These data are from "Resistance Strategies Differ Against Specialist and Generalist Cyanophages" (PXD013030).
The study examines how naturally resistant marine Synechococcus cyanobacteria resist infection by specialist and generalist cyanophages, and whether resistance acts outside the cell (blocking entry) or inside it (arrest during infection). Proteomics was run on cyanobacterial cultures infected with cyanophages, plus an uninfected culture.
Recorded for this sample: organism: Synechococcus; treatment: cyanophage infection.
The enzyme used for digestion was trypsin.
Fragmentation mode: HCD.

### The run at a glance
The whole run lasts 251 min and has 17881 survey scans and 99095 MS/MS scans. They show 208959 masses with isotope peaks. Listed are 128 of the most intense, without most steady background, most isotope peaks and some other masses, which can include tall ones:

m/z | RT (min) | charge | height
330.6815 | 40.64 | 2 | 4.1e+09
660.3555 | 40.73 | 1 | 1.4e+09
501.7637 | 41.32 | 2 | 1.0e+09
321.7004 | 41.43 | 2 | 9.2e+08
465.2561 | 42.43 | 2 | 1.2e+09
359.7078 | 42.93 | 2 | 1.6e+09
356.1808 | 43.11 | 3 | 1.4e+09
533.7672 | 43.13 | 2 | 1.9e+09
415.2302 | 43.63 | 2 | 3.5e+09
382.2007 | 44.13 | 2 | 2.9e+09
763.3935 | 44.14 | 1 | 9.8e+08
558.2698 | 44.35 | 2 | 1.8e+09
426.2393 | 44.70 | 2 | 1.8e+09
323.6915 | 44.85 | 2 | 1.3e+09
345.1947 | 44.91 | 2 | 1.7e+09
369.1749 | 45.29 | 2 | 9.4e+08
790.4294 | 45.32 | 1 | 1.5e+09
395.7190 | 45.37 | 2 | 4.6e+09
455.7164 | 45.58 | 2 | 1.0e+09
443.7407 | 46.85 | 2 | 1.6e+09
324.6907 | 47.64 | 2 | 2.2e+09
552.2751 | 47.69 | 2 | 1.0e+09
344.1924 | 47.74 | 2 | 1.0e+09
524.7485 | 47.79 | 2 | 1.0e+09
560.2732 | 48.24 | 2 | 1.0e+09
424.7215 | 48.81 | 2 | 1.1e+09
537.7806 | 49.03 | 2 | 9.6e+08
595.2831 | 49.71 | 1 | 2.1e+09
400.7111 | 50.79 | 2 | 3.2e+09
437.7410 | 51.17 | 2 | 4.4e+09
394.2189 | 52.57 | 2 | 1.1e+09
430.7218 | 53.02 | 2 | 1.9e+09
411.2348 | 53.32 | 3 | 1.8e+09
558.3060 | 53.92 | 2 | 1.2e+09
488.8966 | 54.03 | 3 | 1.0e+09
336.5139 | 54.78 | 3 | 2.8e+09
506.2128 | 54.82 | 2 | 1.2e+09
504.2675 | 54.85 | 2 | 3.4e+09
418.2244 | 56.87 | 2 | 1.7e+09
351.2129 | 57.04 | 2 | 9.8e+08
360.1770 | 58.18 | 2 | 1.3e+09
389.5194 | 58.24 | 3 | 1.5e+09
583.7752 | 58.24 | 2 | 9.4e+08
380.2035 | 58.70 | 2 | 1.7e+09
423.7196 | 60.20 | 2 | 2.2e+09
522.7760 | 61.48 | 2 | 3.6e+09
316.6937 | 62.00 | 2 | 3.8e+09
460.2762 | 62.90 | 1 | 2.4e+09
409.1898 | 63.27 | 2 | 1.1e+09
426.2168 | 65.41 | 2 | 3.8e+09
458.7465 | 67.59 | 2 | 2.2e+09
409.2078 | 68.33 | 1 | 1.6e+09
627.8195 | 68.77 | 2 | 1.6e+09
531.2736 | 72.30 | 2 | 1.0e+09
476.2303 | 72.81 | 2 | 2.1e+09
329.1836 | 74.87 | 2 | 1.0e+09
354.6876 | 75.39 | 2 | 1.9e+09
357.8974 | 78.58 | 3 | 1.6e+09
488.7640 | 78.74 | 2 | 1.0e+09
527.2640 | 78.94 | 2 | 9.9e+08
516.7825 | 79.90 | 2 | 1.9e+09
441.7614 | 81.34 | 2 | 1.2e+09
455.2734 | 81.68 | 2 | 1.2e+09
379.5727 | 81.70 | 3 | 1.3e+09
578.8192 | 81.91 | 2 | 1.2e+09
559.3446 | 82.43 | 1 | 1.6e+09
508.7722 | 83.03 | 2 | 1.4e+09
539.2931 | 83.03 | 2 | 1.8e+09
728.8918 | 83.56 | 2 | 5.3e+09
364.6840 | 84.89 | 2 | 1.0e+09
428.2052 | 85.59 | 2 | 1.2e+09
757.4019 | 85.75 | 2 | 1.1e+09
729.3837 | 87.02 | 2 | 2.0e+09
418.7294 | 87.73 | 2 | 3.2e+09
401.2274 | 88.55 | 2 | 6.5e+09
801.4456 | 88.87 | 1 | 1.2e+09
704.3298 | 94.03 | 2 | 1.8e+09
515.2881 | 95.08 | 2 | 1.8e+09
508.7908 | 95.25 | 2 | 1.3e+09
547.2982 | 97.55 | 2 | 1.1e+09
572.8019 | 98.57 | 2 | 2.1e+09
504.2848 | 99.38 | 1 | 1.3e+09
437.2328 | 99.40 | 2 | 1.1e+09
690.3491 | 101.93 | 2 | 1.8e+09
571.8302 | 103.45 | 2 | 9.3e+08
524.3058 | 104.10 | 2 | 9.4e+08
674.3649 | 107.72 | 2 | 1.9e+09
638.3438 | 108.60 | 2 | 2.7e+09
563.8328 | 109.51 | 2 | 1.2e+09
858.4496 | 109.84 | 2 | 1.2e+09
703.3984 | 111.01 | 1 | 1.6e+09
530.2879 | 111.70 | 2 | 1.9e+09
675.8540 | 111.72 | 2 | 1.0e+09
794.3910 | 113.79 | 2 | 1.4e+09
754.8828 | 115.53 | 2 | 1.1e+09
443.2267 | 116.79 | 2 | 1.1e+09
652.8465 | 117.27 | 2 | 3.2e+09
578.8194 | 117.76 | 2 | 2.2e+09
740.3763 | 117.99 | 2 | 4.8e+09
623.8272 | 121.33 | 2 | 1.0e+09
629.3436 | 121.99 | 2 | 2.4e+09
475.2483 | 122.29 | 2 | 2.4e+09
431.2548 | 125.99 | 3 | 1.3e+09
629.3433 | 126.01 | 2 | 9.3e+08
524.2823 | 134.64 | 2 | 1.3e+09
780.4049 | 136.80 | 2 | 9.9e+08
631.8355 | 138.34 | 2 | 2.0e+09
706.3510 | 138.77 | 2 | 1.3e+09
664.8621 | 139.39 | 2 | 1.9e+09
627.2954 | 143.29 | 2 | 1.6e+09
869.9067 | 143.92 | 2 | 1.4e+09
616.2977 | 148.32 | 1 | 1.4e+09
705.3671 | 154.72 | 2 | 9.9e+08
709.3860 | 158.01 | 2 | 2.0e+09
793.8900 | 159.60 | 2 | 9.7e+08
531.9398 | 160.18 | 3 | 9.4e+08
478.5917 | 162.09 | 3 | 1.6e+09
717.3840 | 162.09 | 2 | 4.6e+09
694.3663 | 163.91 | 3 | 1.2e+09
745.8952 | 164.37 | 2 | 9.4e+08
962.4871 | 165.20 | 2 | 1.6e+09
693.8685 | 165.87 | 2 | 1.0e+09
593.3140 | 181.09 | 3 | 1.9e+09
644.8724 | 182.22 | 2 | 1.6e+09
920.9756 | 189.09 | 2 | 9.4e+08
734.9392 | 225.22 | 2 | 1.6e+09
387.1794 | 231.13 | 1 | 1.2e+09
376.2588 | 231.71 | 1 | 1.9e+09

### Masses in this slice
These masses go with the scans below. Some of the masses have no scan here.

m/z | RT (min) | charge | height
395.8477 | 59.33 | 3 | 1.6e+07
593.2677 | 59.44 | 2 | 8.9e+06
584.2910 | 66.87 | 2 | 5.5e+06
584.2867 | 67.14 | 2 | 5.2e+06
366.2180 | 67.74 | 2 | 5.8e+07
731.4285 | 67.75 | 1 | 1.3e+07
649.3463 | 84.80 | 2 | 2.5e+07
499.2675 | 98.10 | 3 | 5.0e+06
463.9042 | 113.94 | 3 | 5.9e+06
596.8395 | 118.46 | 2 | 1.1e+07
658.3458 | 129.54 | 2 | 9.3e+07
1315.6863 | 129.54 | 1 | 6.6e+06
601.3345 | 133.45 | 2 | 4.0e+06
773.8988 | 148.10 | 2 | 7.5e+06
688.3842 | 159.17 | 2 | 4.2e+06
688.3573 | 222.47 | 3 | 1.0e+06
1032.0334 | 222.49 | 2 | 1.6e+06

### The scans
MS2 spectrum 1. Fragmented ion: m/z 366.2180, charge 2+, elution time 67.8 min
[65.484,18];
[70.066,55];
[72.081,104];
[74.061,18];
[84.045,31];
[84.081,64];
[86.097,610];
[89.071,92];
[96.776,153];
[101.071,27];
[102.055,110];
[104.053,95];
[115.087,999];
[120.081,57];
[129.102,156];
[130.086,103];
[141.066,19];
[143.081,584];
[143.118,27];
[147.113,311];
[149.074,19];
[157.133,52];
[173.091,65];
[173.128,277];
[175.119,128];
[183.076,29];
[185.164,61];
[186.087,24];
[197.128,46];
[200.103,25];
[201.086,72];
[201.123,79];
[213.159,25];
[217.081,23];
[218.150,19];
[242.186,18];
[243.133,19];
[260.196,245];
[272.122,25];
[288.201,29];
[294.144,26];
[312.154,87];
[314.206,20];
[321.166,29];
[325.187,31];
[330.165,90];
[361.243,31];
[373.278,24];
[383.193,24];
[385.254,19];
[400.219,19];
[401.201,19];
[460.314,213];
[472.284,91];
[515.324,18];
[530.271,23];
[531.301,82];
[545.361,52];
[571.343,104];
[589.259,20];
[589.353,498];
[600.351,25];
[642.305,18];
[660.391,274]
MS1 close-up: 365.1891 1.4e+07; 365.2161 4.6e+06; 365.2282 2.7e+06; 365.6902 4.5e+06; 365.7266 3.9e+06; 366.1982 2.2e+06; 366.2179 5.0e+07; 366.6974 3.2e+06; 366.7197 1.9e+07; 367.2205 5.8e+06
What it could be: {"AAESILK": "near certain, 99%"}
Assigned peaks:
mz,ion
147.113,y1
260.196,y2
373.278,y3
460.314,y4
589.353,y5
660.391,y6
143.081,b2
272.122,b3
129.102,y1-H2O
130.086,y1-NH3
242.186,y2-H2O
571.343,y5-H2O
115.087,a2
173.091,int AE-CO
173.128,int SI-CO
183.076,int AE-H2O
201.086,int AE
201.123,int SI
217.081,int ES
312.154,int ESI-H2O
314.206,int SIL
330.165,int ESI
401.201,int AESI
84.045,imm E-H2O
84.081,imm K-NH3
86.097,imm L/I
102.055,imm E

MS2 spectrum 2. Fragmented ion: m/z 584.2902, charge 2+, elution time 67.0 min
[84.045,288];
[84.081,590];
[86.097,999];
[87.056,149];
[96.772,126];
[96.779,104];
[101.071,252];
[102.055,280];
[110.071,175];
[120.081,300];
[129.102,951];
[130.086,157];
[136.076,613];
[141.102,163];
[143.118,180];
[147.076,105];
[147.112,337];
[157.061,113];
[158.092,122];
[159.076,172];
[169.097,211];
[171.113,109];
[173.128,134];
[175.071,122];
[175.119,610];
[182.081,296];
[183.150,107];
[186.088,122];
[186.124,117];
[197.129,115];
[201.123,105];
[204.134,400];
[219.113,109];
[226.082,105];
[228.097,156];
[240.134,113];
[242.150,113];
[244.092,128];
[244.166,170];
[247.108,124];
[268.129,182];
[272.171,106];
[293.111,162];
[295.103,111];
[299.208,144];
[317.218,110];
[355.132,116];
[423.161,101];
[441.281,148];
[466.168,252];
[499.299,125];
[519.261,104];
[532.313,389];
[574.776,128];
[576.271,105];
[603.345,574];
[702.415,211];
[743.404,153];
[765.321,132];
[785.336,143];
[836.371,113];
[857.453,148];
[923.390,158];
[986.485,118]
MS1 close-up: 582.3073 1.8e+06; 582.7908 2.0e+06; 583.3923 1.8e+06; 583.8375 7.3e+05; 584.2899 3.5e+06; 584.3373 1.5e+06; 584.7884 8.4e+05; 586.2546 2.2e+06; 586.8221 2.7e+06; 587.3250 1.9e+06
What it could be: {"KGLAASSQNEY": "likely, 70%"}
Assigned peaks:
mz,ion
182.081,y1
186.124,b2
299.208,b3
441.281,b5
743.404,b8
857.453,b9
986.485,b10
293.111,y2-H2O
169.097,b2-NH3
242.150,int GLA
84.045,imm E-H2O
84.081,imm K-NH3
86.097,imm L/I
87.056,imm N
101.071,imm Q
102.055,imm E
136.076,imm Y

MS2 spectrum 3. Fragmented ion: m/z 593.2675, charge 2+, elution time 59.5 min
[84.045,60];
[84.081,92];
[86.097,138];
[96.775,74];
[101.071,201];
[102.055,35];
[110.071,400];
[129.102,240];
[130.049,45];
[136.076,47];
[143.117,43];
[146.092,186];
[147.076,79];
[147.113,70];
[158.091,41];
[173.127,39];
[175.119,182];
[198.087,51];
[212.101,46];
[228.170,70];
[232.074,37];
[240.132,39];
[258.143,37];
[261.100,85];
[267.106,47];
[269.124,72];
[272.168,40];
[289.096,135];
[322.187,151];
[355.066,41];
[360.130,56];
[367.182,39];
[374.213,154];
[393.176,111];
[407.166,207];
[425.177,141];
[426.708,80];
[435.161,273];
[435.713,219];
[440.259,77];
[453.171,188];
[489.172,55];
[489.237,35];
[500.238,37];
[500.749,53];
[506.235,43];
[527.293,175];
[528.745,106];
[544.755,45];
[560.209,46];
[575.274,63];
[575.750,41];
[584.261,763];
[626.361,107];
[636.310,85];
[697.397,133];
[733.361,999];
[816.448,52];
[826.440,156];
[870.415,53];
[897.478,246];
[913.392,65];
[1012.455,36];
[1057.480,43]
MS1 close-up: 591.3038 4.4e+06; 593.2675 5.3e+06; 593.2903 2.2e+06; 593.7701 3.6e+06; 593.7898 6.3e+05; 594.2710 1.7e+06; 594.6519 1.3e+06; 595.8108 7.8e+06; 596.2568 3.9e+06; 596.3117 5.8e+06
What it could be: {"EGEHPFDQAR": "near certain, 99%"}
Assigned peaks:
mz,ion
175.119,y1
374.213,y3
489.237,y4
636.310,y5
733.361,y6
367.182,y6^2
870.415,y7
435.713,y7^2
500.238,y8^2
528.745,y9^2
453.171,b4
158.091,y1-NH3
426.708,y7-H2O^2
435.161,b4-H2O
102.055,a1
425.177,a4
584.261,parent-H2O^2
267.106,int EH
84.045,imm E-H2O
101.071,imm Q
110.071,imm H

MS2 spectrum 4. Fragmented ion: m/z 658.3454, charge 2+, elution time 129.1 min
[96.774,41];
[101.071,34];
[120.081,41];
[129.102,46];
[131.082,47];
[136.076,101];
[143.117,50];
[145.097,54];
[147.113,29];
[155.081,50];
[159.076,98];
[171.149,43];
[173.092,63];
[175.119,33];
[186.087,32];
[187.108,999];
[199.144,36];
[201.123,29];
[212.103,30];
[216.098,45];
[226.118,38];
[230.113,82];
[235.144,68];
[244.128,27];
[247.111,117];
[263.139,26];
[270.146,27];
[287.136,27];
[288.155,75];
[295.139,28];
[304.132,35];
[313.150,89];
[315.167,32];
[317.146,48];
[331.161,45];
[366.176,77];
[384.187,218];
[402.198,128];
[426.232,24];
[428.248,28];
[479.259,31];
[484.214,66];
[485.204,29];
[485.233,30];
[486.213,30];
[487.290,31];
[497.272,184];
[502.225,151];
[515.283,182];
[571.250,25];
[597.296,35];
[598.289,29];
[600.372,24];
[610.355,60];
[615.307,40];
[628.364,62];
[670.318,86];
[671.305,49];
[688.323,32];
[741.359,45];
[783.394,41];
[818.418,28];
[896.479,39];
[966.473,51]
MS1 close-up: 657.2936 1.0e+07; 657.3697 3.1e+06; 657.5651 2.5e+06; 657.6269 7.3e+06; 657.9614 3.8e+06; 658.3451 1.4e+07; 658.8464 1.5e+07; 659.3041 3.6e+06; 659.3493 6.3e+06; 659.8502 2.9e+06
What it could be: {"SAATALIGQTNTPA": "very likely, 95%"}
Assigned peaks:
mz,ion
187.108,y2
288.155,y3
688.323,y7
159.076,b2
230.113,b3
331.161,b4
402.198,b5
515.283,b6
628.364,b7
270.146,y3-H2O
485.233,y5-H2O
670.318,y7-H2O
671.305,y7-NH3
783.394,y8-H2O
212.103,b3-H2O
313.150,b4-H2O
384.187,b5-H2O
497.272,b6-H2O
610.355,b7-H2O
896.479,b10-H2O
131.082,a2
487.290,a6
600.372,a7
145.097,int AT-CO
155.081,int AT-H2O
173.092,int AT
186.087,int GQ
216.098,int TN
226.118,int AAT-H2O
244.128,int AAT
287.136,int GQT
315.167,int AATA
317.146,int TNT
101.071,imm Q

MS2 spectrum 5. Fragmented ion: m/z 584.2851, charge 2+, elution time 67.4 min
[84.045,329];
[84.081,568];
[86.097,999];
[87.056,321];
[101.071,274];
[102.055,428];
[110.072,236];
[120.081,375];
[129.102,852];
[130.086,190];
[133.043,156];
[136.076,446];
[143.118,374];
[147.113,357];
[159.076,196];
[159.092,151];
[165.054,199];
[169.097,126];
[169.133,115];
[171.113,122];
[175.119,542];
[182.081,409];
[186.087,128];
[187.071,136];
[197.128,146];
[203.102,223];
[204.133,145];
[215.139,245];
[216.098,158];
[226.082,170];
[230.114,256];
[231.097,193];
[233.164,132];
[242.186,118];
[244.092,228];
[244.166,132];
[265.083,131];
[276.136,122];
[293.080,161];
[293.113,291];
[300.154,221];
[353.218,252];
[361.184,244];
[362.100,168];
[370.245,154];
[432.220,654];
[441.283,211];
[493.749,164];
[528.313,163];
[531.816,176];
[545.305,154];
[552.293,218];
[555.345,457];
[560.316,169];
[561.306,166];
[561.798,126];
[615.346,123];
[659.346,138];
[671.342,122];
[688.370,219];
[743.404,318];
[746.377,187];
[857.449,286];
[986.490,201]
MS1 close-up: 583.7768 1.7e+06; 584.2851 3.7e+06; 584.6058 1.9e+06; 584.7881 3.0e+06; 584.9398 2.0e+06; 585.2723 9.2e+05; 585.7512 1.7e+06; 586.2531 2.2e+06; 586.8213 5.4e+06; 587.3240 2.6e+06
What it could be: {"KGLAASSQNEY": "near certain, 98%"}
Assigned peaks:
mz,ion
182.081,y1
370.245,b4
441.283,b5
528.313,b6
615.346,b7
743.404,b8
857.449,b9
986.490,b10
493.749,b10^2
293.113,y2-H2O
169.097,b2-NH3
353.218,b4-NH3
230.114,int AAS
84.045,imm E-H2O
84.081,imm K-NH3
86.097,imm L/I
87.056,imm N
101.071,imm Q
102.055,imm E
136.076,imm Y

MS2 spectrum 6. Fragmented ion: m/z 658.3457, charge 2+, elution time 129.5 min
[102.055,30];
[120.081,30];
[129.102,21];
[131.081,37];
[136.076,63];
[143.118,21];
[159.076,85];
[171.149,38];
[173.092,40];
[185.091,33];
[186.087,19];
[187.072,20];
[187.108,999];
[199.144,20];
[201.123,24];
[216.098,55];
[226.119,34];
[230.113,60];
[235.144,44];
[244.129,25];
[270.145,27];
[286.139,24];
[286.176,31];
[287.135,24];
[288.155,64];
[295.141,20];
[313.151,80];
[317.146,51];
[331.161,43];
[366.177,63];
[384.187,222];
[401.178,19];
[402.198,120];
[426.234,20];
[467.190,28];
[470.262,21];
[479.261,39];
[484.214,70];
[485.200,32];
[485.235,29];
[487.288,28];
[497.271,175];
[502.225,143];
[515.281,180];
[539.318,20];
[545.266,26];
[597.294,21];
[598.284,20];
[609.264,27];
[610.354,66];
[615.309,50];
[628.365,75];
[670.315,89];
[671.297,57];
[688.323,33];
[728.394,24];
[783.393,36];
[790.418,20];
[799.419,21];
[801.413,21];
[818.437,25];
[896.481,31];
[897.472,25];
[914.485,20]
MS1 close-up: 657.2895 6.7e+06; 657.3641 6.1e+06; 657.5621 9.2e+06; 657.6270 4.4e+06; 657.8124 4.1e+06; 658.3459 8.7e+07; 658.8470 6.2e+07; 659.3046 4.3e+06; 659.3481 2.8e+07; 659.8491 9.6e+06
Same precursor as scan 4 and at about the same time. The peaks in common include scan 4's b3, b4, b5, b6, b7, y2, y3 and y7.
What it could be: {"SAATALIGQTNTPA": "near certain, 99%"}
Assigned peaks:
mz,ion
187.108,y2
288.155,y3
688.323,y7
801.413,y8
159.076,b2
230.113,b3
331.161,b4
402.198,b5
515.281,b6
628.365,b7
914.485,b10
270.145,y3-H2O
485.235,y5-H2O
670.315,y7-H2O
671.297,y7-NH3
783.393,y8-H2O
313.151,b4-H2O
384.187,b5-H2O
497.271,b6-H2O
610.354,b7-H2O
896.481,b10-H2O
897.472,b10-NH3
131.081,a2
487.288,a6
173.092,int AT
186.087,int GQ
216.098,int TN
226.119,int AAT-H2O
244.129,int AAT
286.176,int TAL
287.135,int GQT
317.146,int TNT
401.178,int GQTN

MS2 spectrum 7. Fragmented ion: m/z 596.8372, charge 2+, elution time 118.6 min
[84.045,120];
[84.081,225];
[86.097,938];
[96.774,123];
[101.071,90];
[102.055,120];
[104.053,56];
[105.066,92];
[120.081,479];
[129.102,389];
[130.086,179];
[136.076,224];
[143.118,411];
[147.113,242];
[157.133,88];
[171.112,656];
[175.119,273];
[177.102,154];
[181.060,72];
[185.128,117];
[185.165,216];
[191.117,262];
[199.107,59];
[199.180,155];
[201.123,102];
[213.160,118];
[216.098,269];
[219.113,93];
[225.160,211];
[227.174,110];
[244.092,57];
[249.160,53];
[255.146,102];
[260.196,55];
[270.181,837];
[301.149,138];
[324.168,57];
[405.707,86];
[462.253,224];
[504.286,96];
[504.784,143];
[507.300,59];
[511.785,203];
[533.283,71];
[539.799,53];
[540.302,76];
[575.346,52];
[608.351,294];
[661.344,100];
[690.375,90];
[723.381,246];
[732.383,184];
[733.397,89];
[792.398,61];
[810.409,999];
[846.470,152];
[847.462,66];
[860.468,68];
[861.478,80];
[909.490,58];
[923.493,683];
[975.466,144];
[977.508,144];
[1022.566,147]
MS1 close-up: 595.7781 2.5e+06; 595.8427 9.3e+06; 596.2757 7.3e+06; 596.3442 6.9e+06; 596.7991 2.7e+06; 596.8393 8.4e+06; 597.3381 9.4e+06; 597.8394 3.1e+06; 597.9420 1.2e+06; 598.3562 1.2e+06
What it could be: {"GLVLSDTFK[Carbamidomethyl]R": "likely, 75%"}
Assigned peaks:
mz,ion
175.119,y1
507.300,y3
608.351,y4
723.381,y5
810.409,y6
405.707,y6^2
923.493,y7
462.253,y7^2
1022.566,y8
511.785,y8^2
171.112,b2
270.181,b3
792.398,y6-H2O
143.118,a2
185.165,int LV-CO
201.123,int LS
213.160,int LV
86.097,imm L/I
120.081,imm F

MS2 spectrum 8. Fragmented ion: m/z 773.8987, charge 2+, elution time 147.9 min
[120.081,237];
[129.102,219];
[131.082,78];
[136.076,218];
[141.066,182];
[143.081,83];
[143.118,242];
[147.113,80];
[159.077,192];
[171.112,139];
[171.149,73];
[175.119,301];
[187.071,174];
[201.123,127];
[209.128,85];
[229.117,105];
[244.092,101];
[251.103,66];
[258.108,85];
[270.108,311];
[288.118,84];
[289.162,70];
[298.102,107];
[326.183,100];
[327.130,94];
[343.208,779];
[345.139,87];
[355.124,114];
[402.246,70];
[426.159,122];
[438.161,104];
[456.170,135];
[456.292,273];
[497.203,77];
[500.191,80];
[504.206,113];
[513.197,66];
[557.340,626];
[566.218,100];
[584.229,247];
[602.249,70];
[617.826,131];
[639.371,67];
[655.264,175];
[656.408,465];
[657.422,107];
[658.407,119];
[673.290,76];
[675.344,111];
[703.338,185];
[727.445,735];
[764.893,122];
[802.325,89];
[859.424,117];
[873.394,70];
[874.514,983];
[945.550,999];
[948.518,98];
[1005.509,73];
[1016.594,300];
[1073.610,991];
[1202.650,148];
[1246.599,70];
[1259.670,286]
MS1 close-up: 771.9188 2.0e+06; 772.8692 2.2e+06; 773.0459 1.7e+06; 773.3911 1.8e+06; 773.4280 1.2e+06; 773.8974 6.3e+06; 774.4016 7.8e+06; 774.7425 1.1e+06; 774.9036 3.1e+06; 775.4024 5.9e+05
What it could be: {"GTEGEGAAFAVTLPAR": "near certain, 99%"}
Assigned peaks:
mz,ion
175.119,y1
343.208,y3
456.292,y4
557.340,y5
656.408,y6
727.445,y7
874.514,y8
945.550,y9
1016.594,y10
1073.610,y11
1202.650,y12
1259.670,y13
159.077,b2
288.118,b3
345.139,b4
326.183,y3-NH3
141.066,b2-H2O
270.108,b3-H2O
327.130,b4-H2O
456.170,b5-H2O
513.197,b6-H2O
584.229,b7-H2O
655.264,b8-H2O
131.082,a2
764.893,parent-H2O^2
143.081,int AA
143.118,int AV-CO
171.112,int AV
187.071,int EG
201.123,int VT
244.092,int GEG
258.108,int EGA
120.081,imm F

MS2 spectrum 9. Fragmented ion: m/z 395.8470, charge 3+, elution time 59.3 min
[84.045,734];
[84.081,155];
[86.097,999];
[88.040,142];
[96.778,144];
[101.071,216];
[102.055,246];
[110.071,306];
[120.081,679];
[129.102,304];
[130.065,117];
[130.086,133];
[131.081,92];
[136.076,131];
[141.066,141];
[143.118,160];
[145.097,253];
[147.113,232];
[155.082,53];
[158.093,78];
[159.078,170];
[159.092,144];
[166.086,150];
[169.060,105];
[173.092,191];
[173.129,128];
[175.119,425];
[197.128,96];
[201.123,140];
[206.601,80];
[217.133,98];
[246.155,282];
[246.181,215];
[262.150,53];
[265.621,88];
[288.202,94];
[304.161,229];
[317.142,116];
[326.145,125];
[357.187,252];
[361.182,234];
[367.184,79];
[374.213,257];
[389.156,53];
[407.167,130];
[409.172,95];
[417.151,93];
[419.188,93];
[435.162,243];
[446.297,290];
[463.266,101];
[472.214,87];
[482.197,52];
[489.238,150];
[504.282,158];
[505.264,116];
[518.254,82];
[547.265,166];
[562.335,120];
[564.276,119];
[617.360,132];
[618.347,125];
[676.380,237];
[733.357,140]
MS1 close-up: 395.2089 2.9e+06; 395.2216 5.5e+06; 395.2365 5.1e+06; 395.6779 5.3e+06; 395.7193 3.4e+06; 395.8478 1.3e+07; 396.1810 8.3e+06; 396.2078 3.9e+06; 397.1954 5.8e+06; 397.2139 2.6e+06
Same neutral mass as scan 3, in a different charge state and at about the same time. The peaks in common include that scan's y1, y3, y4, y6 and y6^2.
What it could be: {"EGEHPFDQAR": "near certain, 99%"}
Assigned peaks:
mz,ion
175.119,y1
246.155,y2
374.213,y3
489.238,y4
733.357,y6
367.184,y6^2
158.093,y1-NH3
357.187,y3-NH3
472.214,y4-NH3
169.060,b2-H2O
435.162,b4-H2O
102.055,a1
159.078,a2
84.045,imm E-H2O
88.040,imm D
101.071,imm Q
110.071,imm H
120.081,imm F

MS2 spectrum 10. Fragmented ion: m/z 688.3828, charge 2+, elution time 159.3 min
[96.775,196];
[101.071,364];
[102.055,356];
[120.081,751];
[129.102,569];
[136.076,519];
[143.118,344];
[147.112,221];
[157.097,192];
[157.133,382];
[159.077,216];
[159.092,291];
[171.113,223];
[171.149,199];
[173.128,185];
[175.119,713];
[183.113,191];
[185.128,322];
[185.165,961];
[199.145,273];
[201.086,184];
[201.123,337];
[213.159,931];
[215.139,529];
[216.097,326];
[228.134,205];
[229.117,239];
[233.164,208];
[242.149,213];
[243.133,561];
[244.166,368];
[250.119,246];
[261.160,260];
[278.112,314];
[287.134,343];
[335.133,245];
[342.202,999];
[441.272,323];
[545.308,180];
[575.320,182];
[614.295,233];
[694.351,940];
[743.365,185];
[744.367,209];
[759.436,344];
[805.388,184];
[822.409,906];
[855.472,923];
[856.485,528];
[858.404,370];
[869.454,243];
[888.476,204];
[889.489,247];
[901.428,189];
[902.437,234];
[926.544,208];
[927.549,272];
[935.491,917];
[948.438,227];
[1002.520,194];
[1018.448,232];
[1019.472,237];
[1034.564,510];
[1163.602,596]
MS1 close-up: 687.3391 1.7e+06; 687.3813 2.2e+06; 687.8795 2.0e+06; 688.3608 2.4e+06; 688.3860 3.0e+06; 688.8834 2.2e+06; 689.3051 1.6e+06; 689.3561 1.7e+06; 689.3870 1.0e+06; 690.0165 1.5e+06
What it could be: unknown

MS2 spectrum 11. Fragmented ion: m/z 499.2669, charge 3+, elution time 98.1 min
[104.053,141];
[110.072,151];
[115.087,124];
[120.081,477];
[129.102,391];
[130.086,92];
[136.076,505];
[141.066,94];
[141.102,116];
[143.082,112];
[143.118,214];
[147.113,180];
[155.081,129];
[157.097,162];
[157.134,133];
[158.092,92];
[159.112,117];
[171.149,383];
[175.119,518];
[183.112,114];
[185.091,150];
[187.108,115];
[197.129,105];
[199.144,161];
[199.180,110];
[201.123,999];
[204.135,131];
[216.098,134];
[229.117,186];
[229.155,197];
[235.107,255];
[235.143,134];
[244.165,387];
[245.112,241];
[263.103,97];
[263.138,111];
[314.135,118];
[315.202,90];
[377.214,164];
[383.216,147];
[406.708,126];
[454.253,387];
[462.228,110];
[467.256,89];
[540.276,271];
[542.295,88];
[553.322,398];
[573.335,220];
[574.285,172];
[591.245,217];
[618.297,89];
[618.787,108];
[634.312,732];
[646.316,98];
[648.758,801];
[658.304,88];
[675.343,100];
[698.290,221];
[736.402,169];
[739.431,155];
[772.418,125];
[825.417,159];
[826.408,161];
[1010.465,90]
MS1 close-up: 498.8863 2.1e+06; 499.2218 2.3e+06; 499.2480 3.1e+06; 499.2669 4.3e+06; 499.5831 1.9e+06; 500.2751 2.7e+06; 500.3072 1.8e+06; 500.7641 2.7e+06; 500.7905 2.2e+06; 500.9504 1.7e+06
What it could be: {"SPEVTGSVSVVAAHR": "near certain, 99%"}
Assigned peaks:
mz,ion
175.119,y1
383.216,y3
454.253,y4
553.322,y5
542.295,y11^2
185.091,b2
314.135,b3
658.304,b7
158.092,y1-NH3
157.097,a2
110.072,imm H

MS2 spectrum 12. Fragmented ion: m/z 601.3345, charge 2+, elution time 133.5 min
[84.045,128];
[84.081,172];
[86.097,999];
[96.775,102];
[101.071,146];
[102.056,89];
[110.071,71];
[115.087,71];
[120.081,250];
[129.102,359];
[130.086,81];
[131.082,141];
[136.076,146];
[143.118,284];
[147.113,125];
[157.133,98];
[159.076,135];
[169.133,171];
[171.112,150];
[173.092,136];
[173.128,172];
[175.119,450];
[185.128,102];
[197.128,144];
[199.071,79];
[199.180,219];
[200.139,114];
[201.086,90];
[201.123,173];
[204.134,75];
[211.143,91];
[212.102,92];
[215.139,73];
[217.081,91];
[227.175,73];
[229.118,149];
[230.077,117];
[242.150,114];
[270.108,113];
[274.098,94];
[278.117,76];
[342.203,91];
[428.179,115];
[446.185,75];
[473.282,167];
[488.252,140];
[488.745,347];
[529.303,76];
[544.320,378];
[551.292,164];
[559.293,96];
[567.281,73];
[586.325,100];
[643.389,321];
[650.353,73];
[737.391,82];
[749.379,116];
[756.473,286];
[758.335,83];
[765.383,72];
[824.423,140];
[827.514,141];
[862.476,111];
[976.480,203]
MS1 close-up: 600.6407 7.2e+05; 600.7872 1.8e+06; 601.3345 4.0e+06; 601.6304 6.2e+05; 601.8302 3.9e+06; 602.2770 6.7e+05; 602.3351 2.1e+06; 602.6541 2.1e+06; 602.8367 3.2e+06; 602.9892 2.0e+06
What it could be: {"SADTALVAAINR": "very likely, 90%"}
Assigned peaks:
mz,ion
175.119,y1
473.282,y4
544.320,y5
643.389,y6
756.473,y7
827.514,y8
159.076,b2
446.185,b5
428.179,b5-H2O
131.082,a2
242.150,int VAA
86.097,imm L/I

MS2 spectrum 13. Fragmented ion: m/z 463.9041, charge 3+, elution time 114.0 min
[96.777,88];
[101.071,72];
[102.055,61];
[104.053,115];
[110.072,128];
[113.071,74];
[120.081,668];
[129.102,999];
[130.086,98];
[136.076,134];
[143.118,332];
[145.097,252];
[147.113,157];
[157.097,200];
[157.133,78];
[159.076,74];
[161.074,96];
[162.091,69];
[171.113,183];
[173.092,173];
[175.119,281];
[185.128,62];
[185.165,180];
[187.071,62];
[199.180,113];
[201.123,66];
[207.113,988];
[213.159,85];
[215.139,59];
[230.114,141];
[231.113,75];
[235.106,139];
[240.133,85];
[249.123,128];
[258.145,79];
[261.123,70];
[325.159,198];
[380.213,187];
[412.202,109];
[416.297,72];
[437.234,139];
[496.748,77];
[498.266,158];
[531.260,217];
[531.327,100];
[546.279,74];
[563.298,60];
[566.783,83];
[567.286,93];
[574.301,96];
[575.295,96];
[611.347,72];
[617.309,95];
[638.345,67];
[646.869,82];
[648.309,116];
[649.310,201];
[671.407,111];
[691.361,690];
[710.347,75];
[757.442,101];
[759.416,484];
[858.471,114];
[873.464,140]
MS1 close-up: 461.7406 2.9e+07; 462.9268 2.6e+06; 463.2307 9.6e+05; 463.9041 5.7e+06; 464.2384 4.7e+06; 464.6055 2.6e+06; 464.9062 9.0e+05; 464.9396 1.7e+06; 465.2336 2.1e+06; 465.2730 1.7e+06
What it could be: {"GVTAGMNPMDLKR": "near certain, 99%"}
Assigned peaks:
mz,ion
175.119,y1
416.297,y3
531.327,y4
759.416,y6
380.213,y6^2
873.464,y7
437.234,y7^2
531.260,y9^2
566.783,y10^2
617.309,y11^2
157.097,b2
258.145,b3
240.133,b3-H2O
129.102,a2
230.114,int TAG
104.053,imm M
567.286,y10^2 13C

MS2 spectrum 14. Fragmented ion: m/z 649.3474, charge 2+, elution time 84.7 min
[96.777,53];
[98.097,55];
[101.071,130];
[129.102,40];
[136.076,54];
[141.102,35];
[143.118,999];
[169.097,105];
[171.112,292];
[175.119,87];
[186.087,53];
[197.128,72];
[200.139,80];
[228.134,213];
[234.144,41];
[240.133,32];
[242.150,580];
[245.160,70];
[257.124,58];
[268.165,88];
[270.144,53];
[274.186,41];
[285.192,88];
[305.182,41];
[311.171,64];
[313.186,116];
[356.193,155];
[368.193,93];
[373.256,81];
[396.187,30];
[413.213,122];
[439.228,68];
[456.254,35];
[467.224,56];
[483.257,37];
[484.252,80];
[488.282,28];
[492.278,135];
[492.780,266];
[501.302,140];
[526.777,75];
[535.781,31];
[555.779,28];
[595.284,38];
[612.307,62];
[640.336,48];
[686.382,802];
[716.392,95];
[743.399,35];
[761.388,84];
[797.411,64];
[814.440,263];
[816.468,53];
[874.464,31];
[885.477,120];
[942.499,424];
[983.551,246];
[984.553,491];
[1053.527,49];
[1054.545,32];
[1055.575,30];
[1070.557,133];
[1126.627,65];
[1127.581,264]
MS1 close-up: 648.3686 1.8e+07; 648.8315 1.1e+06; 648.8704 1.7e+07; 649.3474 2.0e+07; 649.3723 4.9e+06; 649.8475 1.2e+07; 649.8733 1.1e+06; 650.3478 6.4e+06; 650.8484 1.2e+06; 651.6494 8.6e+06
What it could be: {"[Carbamidomethyl]-LGQGAQPTDVVR": "likely, 70%"}
Assigned peaks:
mz,ion
175.119,y1
274.186,y2
373.256,y3
488.282,y4
686.382,y6
814.440,y7
885.477,y8
942.499,y9
1070.557,y10
535.781,y10^2
1127.581,y11
171.112,b1
228.134,b2
356.193,b3
413.213,b4
484.252,b5
612.307,b6
797.411,y7-NH3
1053.527,y10-NH3
526.777,y10-H2O^2
555.779,y11-NH3^2
396.187,b4-NH3
467.224,b5-NH3
595.284,b6-NH3
143.118,a1
200.139,a2
456.254,a5
640.336,parent-H2O^2
186.087,int GQ
257.124,int QGA
101.071,imm Q

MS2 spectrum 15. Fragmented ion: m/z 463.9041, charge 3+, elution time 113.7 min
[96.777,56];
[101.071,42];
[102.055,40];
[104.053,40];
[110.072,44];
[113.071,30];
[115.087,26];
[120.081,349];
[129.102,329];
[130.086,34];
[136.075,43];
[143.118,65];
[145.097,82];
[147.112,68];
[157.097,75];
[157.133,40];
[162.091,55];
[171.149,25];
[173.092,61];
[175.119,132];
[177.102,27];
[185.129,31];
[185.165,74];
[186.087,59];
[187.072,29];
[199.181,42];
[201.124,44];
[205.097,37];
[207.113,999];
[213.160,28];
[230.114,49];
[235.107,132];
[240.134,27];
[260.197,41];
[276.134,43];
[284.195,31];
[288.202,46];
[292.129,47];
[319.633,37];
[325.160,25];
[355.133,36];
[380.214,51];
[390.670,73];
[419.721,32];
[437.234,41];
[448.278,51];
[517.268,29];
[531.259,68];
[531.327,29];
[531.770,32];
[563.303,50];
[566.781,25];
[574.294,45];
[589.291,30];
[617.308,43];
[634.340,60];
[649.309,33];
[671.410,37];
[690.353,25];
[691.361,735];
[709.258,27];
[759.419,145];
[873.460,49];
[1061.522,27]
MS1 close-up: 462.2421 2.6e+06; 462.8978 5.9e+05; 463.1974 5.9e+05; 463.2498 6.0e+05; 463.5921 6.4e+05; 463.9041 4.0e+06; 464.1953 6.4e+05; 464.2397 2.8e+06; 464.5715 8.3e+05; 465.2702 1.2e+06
Same precursor as scan 13 and at about the same time. Recurring here: that scan's y1, y4, y6, y6^2, y7, y7^2, y10^2 and y11^2.
What it could be: {"GVTAGMNPMDLKR": "near certain, 99%"}
Assigned peaks:
mz,ion
175.119,y1
531.327,y4
759.419,y6
380.214,y6^2
873.460,y7
437.234,y7^2
1061.522,y9
566.781,y10^2
617.308,y11^2
157.097,b2
240.134,b3-H2O
129.102,a2
230.114,int TAG
104.053,imm M

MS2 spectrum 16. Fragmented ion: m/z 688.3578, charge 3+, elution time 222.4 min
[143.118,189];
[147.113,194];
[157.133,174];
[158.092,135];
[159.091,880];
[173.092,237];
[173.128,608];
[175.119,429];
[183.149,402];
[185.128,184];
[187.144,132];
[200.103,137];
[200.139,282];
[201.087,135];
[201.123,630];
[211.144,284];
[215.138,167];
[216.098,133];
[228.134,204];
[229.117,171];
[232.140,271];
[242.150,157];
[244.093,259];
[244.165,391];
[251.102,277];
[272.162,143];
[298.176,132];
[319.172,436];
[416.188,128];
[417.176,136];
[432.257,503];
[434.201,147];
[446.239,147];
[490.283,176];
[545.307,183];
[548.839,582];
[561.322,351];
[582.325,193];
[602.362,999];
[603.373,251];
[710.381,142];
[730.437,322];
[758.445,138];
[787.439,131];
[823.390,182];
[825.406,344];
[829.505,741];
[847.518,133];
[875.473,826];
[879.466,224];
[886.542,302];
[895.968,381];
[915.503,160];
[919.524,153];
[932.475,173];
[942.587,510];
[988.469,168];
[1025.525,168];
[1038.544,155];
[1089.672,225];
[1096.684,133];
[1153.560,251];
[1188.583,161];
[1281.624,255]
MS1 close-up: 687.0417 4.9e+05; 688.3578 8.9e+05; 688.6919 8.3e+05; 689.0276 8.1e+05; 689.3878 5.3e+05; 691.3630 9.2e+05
What it could be: {"VTPIGNTVQDYWSGLISGR": "near certain, 99%"}
Assigned peaks:
mz,ion
175.119,y1
232.140,y2
319.172,y3
432.257,y4
602.362,y6
875.473,y8
1038.544,y9
1153.560,y10
1281.624,y11
201.123,b2
298.176,b3
582.325,b6
1025.525,b10
1188.583,b11
158.092,y1-NH3
173.128,a2
159.091,imm W

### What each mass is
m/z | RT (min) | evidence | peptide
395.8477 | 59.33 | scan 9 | EGEHPFDQAR
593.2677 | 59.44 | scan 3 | EGEHPFDQAR
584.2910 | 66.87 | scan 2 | KGLAASSQNEY (uncertain)
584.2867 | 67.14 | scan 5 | KGLAASSQNEY
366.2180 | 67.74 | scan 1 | AAESILK
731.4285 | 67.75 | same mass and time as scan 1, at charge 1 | AAESILK
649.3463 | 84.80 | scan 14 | [Carbamidomethyl]-LGQGAQPTDVVR (uncertain)
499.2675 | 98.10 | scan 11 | SPEVTGSVSVVAAHR
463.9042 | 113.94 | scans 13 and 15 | GVTAGMNPMDLKR
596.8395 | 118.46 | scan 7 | GLVLSDTFK[Carbamidomethyl]R (uncertain)
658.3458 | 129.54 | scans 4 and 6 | SAATALIGQTNTPA
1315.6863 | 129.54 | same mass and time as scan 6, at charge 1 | SAATALIGQTNTPA
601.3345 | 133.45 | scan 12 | SADTALVAAINR
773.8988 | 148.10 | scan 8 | GTEGEGAAFAVTLPAR
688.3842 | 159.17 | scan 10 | unassigned
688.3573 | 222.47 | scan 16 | VTPIGNTVQDYWSGLISGR
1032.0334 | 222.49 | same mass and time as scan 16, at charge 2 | VTPIGNTVQDYWSGLISGR